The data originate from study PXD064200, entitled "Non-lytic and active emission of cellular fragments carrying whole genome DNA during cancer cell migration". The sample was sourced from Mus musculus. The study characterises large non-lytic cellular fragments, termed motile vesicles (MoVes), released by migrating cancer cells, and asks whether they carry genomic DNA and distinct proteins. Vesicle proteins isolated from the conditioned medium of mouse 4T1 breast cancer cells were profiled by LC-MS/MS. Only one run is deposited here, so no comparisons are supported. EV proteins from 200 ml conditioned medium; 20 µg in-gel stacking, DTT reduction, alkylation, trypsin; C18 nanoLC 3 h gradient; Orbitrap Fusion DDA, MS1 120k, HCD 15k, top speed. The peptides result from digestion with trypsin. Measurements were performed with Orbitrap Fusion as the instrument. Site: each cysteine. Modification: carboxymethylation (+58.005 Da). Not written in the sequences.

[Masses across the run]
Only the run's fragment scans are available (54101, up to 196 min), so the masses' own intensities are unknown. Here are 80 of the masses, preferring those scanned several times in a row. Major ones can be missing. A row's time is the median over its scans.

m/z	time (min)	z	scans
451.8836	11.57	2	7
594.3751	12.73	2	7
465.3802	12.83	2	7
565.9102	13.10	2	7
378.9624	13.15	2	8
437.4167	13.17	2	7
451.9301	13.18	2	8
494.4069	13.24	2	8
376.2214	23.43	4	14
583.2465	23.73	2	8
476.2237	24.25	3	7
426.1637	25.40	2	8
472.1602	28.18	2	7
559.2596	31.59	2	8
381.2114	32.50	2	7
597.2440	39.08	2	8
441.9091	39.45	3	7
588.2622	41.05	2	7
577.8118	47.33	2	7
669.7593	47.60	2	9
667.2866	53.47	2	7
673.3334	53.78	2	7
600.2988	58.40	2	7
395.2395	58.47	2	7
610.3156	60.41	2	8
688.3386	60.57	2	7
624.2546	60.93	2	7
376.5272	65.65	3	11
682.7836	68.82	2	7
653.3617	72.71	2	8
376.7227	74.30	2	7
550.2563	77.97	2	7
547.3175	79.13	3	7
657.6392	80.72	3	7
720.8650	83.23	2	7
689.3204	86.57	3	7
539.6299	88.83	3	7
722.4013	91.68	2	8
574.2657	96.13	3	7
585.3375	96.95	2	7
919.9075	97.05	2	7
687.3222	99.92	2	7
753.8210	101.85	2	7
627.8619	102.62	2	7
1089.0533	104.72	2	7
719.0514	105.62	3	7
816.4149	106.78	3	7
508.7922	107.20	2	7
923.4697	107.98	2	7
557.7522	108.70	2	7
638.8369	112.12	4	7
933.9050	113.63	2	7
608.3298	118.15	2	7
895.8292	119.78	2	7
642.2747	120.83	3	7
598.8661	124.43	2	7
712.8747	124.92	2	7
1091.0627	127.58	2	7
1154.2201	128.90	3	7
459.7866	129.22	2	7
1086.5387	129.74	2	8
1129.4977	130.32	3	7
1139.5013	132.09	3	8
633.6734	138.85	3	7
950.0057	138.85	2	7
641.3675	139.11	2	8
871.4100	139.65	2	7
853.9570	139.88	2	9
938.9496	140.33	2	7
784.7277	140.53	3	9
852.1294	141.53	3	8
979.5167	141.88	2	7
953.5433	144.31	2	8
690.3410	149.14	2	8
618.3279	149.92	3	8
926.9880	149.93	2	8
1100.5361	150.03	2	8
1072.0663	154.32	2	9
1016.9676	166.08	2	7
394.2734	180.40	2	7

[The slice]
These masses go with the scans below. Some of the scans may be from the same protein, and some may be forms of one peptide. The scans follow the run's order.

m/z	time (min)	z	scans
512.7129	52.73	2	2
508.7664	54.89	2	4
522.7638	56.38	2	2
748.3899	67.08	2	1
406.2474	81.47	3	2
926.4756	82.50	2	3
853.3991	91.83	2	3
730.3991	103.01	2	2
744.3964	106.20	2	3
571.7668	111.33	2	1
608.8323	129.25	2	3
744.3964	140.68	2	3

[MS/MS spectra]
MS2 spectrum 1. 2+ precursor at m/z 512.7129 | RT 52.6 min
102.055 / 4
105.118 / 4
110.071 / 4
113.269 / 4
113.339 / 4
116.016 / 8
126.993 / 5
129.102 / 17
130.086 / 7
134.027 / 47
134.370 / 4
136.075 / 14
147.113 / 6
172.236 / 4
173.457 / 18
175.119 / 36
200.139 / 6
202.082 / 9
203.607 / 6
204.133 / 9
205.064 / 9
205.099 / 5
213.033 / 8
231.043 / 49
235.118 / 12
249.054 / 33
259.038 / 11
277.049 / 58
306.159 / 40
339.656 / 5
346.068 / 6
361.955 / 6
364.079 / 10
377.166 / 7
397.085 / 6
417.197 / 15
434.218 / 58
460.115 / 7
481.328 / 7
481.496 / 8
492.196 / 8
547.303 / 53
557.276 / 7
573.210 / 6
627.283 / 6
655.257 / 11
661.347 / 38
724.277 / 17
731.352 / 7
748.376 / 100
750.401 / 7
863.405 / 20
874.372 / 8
Candidate: CDSNLQMR, 99%
Source protein: Integrin alpha-3 (Itga3, Q62470)
Annotation: 175.119 is y1; 306.159 is y2; 434.218 is y3; 547.303 is y4; 661.347 is y5; 748.376 is y6; 863.405 is y7; 277.049 is b2; 364.079 is b3; 731.352 is y6-NH3; 259.038 is b2-H2O; 346.068 is b3-H2O; 460.115 is b4-H2O; 134.027 is a1; 249.054 is a2; 202.082 is int SN

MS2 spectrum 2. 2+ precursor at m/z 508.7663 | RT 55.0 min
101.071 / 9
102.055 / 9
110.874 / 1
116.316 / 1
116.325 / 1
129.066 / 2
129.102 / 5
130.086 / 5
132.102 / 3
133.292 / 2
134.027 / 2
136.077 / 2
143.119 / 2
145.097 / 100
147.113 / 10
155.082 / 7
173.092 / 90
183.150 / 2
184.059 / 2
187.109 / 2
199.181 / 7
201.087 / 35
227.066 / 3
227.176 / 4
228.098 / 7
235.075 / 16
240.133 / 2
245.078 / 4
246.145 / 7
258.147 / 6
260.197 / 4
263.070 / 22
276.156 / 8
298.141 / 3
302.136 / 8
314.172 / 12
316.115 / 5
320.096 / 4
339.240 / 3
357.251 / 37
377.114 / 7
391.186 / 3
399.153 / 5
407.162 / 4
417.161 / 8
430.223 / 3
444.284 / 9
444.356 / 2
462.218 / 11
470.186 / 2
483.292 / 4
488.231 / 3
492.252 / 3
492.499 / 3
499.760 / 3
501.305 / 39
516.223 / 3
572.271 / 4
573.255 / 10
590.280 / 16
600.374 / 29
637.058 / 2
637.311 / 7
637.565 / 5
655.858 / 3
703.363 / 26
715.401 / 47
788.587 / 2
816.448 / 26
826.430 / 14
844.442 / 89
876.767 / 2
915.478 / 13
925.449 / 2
Candidate: TAEDVGSPLK, 99%
Source protein: Integrin alpha-3 (Itga3, Q62470)
Annotation: 147.113 is y1; 260.197 is y2; 357.251 is y3; 444.284 is y4; 501.305 is y5; 600.374 is y6; 715.401 is y7; 844.442 is y8; 915.478 is y9; 173.092 is b2; 302.136 is b3; 417.161 is b4; 573.255 is b6; 129.102 is y1-H2O; 130.086 is y1-NH3; 339.240 is y3-H2O; 483.292 is y5-H2O; 826.430 is y8-H2O; 155.082 is b2-H2O; 399.153 is b4-H2O; 145.097 is a2; 499.760 is precursor-H2O++; 201.087 is int AE; 227.066 is int ED-H2O; 245.078 is int ED; 316.115 is int AED; 102.055 is E immonium

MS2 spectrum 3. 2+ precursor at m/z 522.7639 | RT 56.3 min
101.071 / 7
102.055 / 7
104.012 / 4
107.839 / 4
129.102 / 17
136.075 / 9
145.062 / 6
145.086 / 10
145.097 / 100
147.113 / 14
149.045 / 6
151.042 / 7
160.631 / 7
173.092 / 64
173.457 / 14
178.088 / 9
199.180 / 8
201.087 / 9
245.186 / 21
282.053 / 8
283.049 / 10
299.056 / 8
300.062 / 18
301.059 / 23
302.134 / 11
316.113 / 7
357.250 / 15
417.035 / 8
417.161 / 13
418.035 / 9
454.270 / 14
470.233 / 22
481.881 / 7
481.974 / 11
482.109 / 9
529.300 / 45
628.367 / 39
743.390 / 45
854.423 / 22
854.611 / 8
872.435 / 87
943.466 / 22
Compared with scan 2, this peptide measures about 28.00 Da heavier. The peaks in common include scan 2's b2, b3, b4, y1 and y3. Moved by the same mass: scan 2's y5 to 529.300, y6 to 628.367, y7 to 743.390, y8 to 872.435, y9 to 943.466.
Candidate: TAEDVGS[Formyl]PLK, 90%
Source protein: Integrin alpha-3 (Itga3, Q62470)
Annotation: 147.113 is y1; 357.250 is y3; 529.300 is y5; 628.367 is y6; 743.390 is y7; 872.435 is y8; 943.466 is y9; 173.092 is b2; 302.134 is b3; 417.161 is b4; 129.102 is y1-H2O; 454.270 is y4-H2O; 854.423 is y8-H2O; 145.097 is a2; 201.087 is int AE; 316.113 is int AED; 102.055 is E immonium

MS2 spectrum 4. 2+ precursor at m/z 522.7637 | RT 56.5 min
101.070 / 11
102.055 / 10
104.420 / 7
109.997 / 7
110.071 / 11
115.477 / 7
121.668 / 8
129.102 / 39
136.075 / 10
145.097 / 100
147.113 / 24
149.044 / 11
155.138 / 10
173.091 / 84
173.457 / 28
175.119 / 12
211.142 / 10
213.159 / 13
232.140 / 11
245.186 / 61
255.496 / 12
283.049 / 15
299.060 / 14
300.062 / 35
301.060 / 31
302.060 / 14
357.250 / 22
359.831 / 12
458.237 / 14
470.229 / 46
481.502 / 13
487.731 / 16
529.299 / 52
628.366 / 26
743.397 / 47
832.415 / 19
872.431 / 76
The same precursor as scan 3 and at about the same time. The peaks in common include that scan's b2, y1, y3, y5, y6, y7 and y8.
Candidate: TAEDVGS[Formyl]PLK, 90%
Source protein: Integrin alpha-3 (Itga3, Q62470)
Annotation: 147.113 is y1; 357.250 is y3; 529.299 is y5; 628.366 is y6; 743.397 is y7; 872.431 is y8; 173.091 is b2; 129.102 is y1-H2O; 145.097 is a2; 211.142 is int PL; 102.055 is E immonium

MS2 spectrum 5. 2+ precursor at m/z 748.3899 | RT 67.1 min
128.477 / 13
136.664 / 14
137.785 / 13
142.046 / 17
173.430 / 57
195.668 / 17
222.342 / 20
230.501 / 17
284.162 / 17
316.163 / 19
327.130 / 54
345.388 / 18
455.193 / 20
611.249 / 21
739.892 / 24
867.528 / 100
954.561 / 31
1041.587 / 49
Candidate: PGGDQSSPPVTLAAAK, 90%
Source protein: Integrin alpha-3 (Itga3, Q62470)
Annotation: 867.528 is y9; 954.561 is y10; 1041.587 is y11; 327.130 is b4; 455.193 is b5

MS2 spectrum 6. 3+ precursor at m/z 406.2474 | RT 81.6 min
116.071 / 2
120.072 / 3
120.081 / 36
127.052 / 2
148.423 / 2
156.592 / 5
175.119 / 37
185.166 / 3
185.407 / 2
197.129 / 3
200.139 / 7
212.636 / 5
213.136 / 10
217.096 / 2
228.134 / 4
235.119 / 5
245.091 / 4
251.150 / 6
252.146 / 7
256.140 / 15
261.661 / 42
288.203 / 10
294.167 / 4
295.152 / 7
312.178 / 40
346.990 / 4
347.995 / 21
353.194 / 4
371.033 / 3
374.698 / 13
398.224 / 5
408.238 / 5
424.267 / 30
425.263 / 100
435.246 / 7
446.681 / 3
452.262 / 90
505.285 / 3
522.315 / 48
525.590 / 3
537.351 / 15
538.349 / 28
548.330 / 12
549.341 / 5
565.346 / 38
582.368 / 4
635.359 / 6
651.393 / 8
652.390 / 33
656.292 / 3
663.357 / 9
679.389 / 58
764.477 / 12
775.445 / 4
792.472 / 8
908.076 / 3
Candidate: [Formyl]-ARPVINILHR, 55%
Source protein: Integrin alpha-3 (Itga3, Q62470), if the peptide is right
Annotation: 175.119 is y1; 312.178 is y2; 156.592 is y2++; 425.263 is y3; 213.136 is y3++; 538.349 is y4; 652.390 is y5; 256.140 is b2; 353.194 is b3; 452.262 is b4; 565.346 is b5; 679.389 is b6; 792.472 is b7; 294.167 is y2-H2O; 295.152 is y2-NH3; 408.238 is y3-NH3; 635.359 is y5-NH3; 775.445 is b7-NH3; 424.267 is a4; 537.351 is a5; 651.393 is a6; 764.477 is a7; 197.129 is int PV; 200.139 is int IN-CO; 228.134 is int IN; 251.150 is int LH

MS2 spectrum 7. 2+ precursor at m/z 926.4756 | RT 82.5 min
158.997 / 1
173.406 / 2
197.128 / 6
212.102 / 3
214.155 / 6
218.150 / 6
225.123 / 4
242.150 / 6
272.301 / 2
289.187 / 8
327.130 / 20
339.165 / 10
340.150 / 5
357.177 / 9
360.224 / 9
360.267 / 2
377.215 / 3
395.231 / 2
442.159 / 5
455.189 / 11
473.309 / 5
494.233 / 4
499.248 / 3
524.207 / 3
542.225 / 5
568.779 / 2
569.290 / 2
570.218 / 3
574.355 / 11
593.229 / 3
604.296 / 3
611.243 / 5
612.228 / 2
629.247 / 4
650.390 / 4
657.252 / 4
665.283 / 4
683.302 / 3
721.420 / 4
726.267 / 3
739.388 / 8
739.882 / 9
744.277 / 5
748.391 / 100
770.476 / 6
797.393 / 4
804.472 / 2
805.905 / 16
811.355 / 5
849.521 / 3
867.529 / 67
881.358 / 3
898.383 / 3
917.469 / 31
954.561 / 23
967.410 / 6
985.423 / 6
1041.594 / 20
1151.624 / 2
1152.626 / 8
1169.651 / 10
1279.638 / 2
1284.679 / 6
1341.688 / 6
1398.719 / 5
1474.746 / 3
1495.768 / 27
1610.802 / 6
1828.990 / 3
Against scan 5, the neutral mass is about 356.17 Da heavier. Recurring here: that scan's y9, y10 and y11. Moved by the same mass: that scan's b4 to 683.302 (b7 here), b5 to 811.355 (b8 here).
Candidate: QLDPGGDQSSPPVTLAAAK, 99%
Source protein: Integrin alpha-3 (Itga3, Q62470)
Annotation: 218.150 is y2; 289.187 is y3; 360.224 is y4; 473.309 is y5; 574.355 is y6; 770.476 is y8; 867.529 is y9; 954.561 is y10; 1041.594 is y11; 1169.651 is y12; 1284.679 is y13; 1398.719 is y15; 1495.768 is y16; 748.391 is y16++; 1610.802 is y17; 805.905 is y17++; 242.150 is b2; 357.177 is b3; 683.302 is b7; 811.355 is b8; 898.383 is b9; 985.423 is b10; 849.521 is y9-H2O; 1152.626 is y12-NH3; 739.388 is y16-H2O++; 739.882 is y16-NH3++; 797.393 is y17-NH3++; 225.123 is b2-NH3; 339.165 is b3-H2O; 340.150 is b3-NH3; 665.283 is b7-H2O; 881.358 is b9-NH3; 967.410 is b10-H2O; 214.155 is a2; 917.469 is precursor-H2O++; 197.128 is int PV; 212.102 is int PGG; 327.130 is int DPGG; 395.231 is int PPVT; 455.189 is int PGGDQ

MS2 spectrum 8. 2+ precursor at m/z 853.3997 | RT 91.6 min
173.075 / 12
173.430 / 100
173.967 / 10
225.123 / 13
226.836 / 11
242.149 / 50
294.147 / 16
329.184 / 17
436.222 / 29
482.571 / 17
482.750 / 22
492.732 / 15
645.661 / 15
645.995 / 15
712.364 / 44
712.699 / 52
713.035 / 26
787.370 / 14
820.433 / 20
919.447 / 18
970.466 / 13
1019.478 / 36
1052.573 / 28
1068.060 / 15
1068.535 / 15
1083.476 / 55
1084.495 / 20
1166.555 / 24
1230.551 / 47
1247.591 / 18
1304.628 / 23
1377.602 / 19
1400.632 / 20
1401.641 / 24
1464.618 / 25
Candidate: LQSFFGGTVM[Oxidation]GEAAM[Oxidation]K, 90%
Source protein: Integrin alpha-3 (Itga3, Q62470)
Annotation: 294.147 is y2; 436.222 is y4; 1083.476 is y11; 1230.551 is y12; 1377.602 is y13; 242.149 is b2; 329.184 is b3; 1084.495 is b10; 1019.478 is y11-CH4SO; 1166.555 is y12-CH4SO; 225.123 is b2-NH3

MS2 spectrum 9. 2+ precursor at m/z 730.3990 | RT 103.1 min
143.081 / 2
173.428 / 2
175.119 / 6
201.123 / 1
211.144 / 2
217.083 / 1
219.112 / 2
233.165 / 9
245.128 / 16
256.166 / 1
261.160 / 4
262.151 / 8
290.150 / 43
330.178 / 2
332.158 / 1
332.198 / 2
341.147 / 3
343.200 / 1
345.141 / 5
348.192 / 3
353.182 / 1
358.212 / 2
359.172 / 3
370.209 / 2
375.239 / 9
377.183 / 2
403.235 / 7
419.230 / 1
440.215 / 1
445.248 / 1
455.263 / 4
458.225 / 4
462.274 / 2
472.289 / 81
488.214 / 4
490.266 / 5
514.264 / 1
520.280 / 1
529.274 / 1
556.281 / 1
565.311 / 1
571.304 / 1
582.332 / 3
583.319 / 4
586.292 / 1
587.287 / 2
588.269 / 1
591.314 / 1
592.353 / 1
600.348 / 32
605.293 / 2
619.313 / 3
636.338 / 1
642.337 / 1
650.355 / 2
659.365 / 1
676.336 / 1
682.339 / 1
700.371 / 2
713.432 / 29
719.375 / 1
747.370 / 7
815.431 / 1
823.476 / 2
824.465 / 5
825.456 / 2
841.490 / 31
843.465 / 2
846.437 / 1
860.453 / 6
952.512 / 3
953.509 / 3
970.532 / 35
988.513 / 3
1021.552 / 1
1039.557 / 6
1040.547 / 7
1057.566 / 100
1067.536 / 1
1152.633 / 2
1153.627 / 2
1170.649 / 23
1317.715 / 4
Candidate: AAFLSEQLQPLSR, 99%
Source protein: Integrin alpha-3 (Itga3, Q62470)
Annotation: 175.119 is y1; 262.151 is y2; 375.239 is y3; 472.289 is y4; 600.348 is y5; 713.432 is y6; 841.490 is y7; 970.532 is y8; 1057.566 is y9; 1170.649 is y10; 1317.715 is y11; 659.365 is y11++; 143.081 is b2; 290.150 is b3; 403.235 is b4; 490.266 is b5; 619.313 is b6; 747.370 is b7; 860.453 is b8; 988.513 is b9; 245.128 is y2-NH3; 358.212 is y3-NH3; 455.263 is y4-NH3; 582.332 is y5-H2O; 583.319 is y5-NH3; 823.476 is y7-H2O; 824.465 is y7-NH3; 953.509 is y8-NH3; 1039.557 is y9-H2O; 1040.547 is y9-NH3; 520.280 is y9-H2O++; 1152.633 is y10-H2O; 1153.627 is y10-NH3; 650.355 is y11-H2O++; 462.274 is a5; 591.314 is a6; 719.375 is a7; 201.123 is int LS; 211.144 is int PL; 217.083 is int SE; 219.112 is int AF; 233.165 is int FL-CO; 261.160 is int FL; 332.198 is int AFL; 345.141 is int SEQ; 348.192 is int FLS; 370.209 is int QLQ; 419.230 is int AFLS; 458.225 is int LSEQ

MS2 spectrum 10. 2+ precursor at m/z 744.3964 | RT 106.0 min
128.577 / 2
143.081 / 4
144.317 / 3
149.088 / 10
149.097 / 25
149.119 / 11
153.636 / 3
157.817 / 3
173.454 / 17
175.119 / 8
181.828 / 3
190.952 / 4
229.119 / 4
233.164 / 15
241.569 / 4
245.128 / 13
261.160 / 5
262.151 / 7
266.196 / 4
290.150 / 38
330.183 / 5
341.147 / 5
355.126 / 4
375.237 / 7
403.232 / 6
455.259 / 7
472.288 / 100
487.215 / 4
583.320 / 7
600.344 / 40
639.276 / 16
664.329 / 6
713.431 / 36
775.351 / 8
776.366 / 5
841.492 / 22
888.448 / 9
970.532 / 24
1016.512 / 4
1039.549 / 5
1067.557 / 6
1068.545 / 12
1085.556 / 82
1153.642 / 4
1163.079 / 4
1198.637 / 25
Against scan 9, this peptide measures about 27.99 Da heavier. The peaks in common include scan 9's y1, y2, y3, y4, y5, y6, y7 and y8. Shifted by that mass: that scan's b7 to 775.351, b8 to 888.448, b9 to 1016.512, y9 to 1085.556, y10 to 1198.637.
Candidate: AAFLS[Formyl]EQLQPLSR, 90%
Source protein: Integrin alpha-3 (Itga3, Q62470)
Annotation: 175.119 is y1; 262.151 is y2; 375.237 is y3; 472.288 is y4; 600.344 is y5; 713.431 is y6; 841.492 is y7; 970.532 is y8; 1085.556 is y9; 1198.637 is y10; 143.081 is b2; 290.150 is b3; 403.232 is b4; 775.351 is b7; 888.448 is b8; 1016.512 is b9; 245.128 is y2-NH3; 455.259 is y4-NH3; 583.320 is y5-NH3; 1067.557 is y9-H2O; 1068.545 is y9-NH3; 229.119 is int LS[Formyl]; 233.164 is int FL-CO; 261.160 is int FL

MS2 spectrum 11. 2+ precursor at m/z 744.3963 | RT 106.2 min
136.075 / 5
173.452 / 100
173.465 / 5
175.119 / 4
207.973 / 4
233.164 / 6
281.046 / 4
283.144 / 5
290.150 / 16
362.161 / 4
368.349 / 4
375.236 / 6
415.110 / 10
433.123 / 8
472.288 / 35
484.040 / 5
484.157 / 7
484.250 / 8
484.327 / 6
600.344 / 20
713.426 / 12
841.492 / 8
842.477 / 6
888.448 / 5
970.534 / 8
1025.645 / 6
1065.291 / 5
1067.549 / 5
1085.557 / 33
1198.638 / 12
Same precursor as scan 10 and at about the same time. The peaks in common include scan 10's y3, y4, y5, y6, y7, y8, y9 and y10.
Candidate: AAFLS[Formyl]EQLQPLSR, 90%
Source protein: Integrin alpha-3 (Itga3, Q62470)
Annotation: 175.119 is y1; 375.236 is y3; 472.288 is y4; 600.344 is y5; 713.426 is y6; 841.492 is y7; 970.534 is y8; 1085.557 is y9; 1198.638 is y10; 290.150 is b3; 888.448 is b8; 1067.549 is y9-H2O

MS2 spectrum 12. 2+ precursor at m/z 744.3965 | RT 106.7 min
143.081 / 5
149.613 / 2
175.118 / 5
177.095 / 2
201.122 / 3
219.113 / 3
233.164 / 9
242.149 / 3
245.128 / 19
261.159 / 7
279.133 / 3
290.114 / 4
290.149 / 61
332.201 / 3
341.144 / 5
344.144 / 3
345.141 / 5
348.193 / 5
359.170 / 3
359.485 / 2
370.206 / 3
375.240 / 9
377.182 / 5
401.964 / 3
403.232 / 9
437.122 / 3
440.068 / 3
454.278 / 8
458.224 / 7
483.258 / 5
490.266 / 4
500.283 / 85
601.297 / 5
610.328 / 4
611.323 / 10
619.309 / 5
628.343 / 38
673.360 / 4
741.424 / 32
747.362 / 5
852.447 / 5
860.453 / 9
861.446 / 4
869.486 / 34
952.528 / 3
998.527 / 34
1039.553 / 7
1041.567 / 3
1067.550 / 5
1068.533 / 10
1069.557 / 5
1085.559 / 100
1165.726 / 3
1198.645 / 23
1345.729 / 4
Candidate: unknown

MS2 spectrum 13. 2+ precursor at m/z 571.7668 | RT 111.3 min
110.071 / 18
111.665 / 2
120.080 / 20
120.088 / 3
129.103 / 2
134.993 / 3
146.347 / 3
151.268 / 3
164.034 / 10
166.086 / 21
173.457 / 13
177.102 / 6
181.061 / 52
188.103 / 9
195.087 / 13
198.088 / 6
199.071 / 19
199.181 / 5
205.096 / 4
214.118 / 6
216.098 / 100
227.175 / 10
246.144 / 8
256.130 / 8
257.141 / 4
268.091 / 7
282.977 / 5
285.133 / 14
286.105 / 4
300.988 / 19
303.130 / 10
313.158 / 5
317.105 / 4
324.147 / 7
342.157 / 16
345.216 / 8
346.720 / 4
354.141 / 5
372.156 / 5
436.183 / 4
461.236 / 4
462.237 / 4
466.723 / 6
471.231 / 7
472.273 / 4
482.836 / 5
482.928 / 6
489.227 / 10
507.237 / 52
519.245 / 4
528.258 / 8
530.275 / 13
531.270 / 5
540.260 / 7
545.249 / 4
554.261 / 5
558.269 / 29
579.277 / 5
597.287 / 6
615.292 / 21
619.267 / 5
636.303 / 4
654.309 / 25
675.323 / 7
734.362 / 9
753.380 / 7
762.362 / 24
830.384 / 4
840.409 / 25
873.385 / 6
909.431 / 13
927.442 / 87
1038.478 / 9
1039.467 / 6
Candidate: SQSSVFHGFF, 99%
Source protein: Integrin alpha-3 (Itga3, Q62470)
Annotation: 166.086 is y1; 313.158 is y2; 507.237 is y4; 654.309 is y5; 753.380 is y6; 840.409 is y7; 927.442 is y8; 528.258 is y9++; 216.098 is b2; 303.130 is b3; 489.227 is b5; 636.303 is b6; 830.384 is b8; 909.431 is y8-H2O; 1038.478 is y9-NH3; 519.245 is y9-H2O++; 198.088 is b2-H2O; 199.071 is b2-NH3; 286.105 is b3-NH3; 372.156 is b4-H2O; 471.231 is b5-H2O; 619.267 is b6-NH3; 188.103 is a2; 461.236 is a5; 195.087 is int HG; 342.157 is int FHG; 110.071 is H immonium; 120.080 is F immonium

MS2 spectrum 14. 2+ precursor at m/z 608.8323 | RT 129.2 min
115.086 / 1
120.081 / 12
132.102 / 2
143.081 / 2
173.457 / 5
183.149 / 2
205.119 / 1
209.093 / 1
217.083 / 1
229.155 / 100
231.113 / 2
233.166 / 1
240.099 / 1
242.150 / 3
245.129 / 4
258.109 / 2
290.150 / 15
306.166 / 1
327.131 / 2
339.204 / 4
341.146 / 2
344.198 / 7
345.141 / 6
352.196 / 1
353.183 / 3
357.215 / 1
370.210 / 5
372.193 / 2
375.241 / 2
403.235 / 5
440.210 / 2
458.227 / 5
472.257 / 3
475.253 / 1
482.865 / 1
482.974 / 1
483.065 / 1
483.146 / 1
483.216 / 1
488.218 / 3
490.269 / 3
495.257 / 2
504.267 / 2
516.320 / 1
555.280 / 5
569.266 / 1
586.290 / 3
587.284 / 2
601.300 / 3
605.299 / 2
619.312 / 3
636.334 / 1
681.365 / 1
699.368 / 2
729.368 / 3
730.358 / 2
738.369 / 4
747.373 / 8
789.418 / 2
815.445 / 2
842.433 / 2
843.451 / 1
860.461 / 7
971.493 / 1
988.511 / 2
Against scan 9, this peptide measures about 243.13 Da lighter. Shared peaks include that scan's b2, b3, b4, b5, b6, b7, b8 and b9. Shifted by that mass: that scan's y3 to 132.102 (y1 here), y4 to 229.155 (y2 here), y5 to 357.215 (y3 here).
Candidate: AAFLSEQLQPL, 99%
Source protein: Integrin alpha-3 (Itga3, Q62470)
Annotation: 132.102 is y1; 229.155 is y2; 357.215 is y3; 143.081 is b2; 290.150 is b3; 403.235 is b4; 490.269 is b5; 619.312 is b6; 747.373 is b7; 860.461 is b8; 988.511 is b9; 339.204 is y3-H2O; 472.257 is b5-H2O; 601.300 is b6-H2O; 729.368 is b7-H2O; 842.433 is b8-H2O; 971.493 is b9-NH3; 115.086 is a2; 375.241 is a4; 217.083 is int SE; 240.099 is int EQ-H2O; 242.150 is int QL; 258.109 is int EQ; 327.131 is int SEQ-H2O; 345.141 is int SEQ; 370.210 is int QLQ; 458.227 is int LSEQ; 120.081 is F immonium

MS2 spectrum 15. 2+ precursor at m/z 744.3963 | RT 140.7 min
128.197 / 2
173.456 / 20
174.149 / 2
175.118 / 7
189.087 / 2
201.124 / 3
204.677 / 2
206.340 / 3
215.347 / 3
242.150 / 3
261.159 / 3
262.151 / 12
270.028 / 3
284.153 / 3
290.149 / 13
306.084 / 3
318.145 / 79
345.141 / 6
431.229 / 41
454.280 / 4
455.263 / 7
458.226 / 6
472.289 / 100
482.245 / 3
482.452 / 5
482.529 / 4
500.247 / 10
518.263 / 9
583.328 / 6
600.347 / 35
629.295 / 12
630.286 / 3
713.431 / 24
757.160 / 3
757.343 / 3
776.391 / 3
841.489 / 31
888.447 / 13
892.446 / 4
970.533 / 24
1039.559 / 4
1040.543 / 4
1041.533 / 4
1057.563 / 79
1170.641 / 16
The same precursor as scan 11, but 34 min later. A modification may sit on another residue here, which would move the fragments between the two sites. Recurring here: that scan's b8, y1, y4, y5, y6, y7 and y8.
Candidate: [Formyl]-AAFLSEQLQPLSR, 90%
Source protein: Integrin alpha-3 (Itga3, Q62470)
Annotation: 175.118 is y1; 262.151 is y2; 472.289 is y4; 600.347 is y5; 713.431 is y6; 841.489 is y7; 970.533 is y8; 1057.563 is y9; 1170.641 is y10; 318.145 is b3; 431.229 is b4; 518.263 is b5; 888.447 is b8; 454.280 is y4-H2O; 455.263 is y4-NH3; 1039.559 is y9-H2O; 1040.543 is y9-NH3; 500.247 is b5-H2O; 629.295 is b6-H2O; 290.149 is a3; 201.124 is int LS; 242.150 is int QL; 261.159 is int FL; 345.141 is int SEQ; 458.226 is int LSEQ

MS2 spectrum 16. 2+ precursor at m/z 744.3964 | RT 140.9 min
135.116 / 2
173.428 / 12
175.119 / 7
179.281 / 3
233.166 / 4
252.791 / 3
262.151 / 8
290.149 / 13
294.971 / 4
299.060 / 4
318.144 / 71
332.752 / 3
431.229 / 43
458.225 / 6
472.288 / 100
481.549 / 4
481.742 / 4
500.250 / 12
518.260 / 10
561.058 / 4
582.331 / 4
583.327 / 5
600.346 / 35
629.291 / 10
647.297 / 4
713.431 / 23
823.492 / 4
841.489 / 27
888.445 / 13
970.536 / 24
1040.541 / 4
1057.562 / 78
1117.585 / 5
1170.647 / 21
Same precursor as scan 10, but 35 min later. A modification may sit on another residue here, which would move the fragments between the two sites. The peaks in common include that scan's b8, y1, y2, y4, y5, y6, y7 and y8.
Candidate: [Formyl]-AAFLSEQLQPLSR, 90%
Source protein: Integrin alpha-3 (Itga3, Q62470)
Annotation: 175.119 is y1; 262.151 is y2; 472.288 is y4; 600.346 is y5; 713.431 is y6; 841.489 is y7; 970.536 is y8; 1057.562 is y9; 1170.647 is y10; 318.144 is b3; 431.229 is b4; 518.260 is b5; 647.297 is b6; 888.445 is b8; 582.331 is y5-H2O; 1040.541 is y9-NH3; 500.250 is b5-H2O; 629.291 is b6-H2O; 290.149 is a3; 458.225 is int LSEQ

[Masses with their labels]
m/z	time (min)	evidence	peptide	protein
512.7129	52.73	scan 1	CDSNLQMR	Itga3
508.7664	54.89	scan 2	TAEDVGSPLK	Itga3
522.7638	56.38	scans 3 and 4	TAEDVGS[Formyl]PLK	Itga3
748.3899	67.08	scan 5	PGGDQSSPPVTLAAAK	Itga3
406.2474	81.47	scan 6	[Formyl]-ARPVINILHR (uncertain)	Itga3, if the peptide is right
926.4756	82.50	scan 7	QLDPGGDQSSPPVTLAAAK	Itga3
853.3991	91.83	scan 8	LQSFFGGTVM[Oxidation]GEAAM[Oxidation]K	Itga3
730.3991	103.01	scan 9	AAFLSEQLQPLSR	Itga3
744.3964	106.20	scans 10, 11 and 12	AAFLS[Formyl]EQLQPLSR	Itga3
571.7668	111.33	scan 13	SQSSVFHGFF	Itga3
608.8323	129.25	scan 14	AAFLSEQLQPL	Itga3
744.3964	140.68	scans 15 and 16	[Formyl]-AAFLSEQLQPLSR	Itga3

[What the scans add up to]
- Scans 1, 2, 3, 4, 5, 7, 8, 9, 10, 11, 13, 14, 15 and 16: 8 peptides of Integrin alpha-3 (Itga3, Q62470). These scans cover residues 535-544, 622-642, 773-798 and 878-896 of its 1053 residues. Scan 6 may belong here too.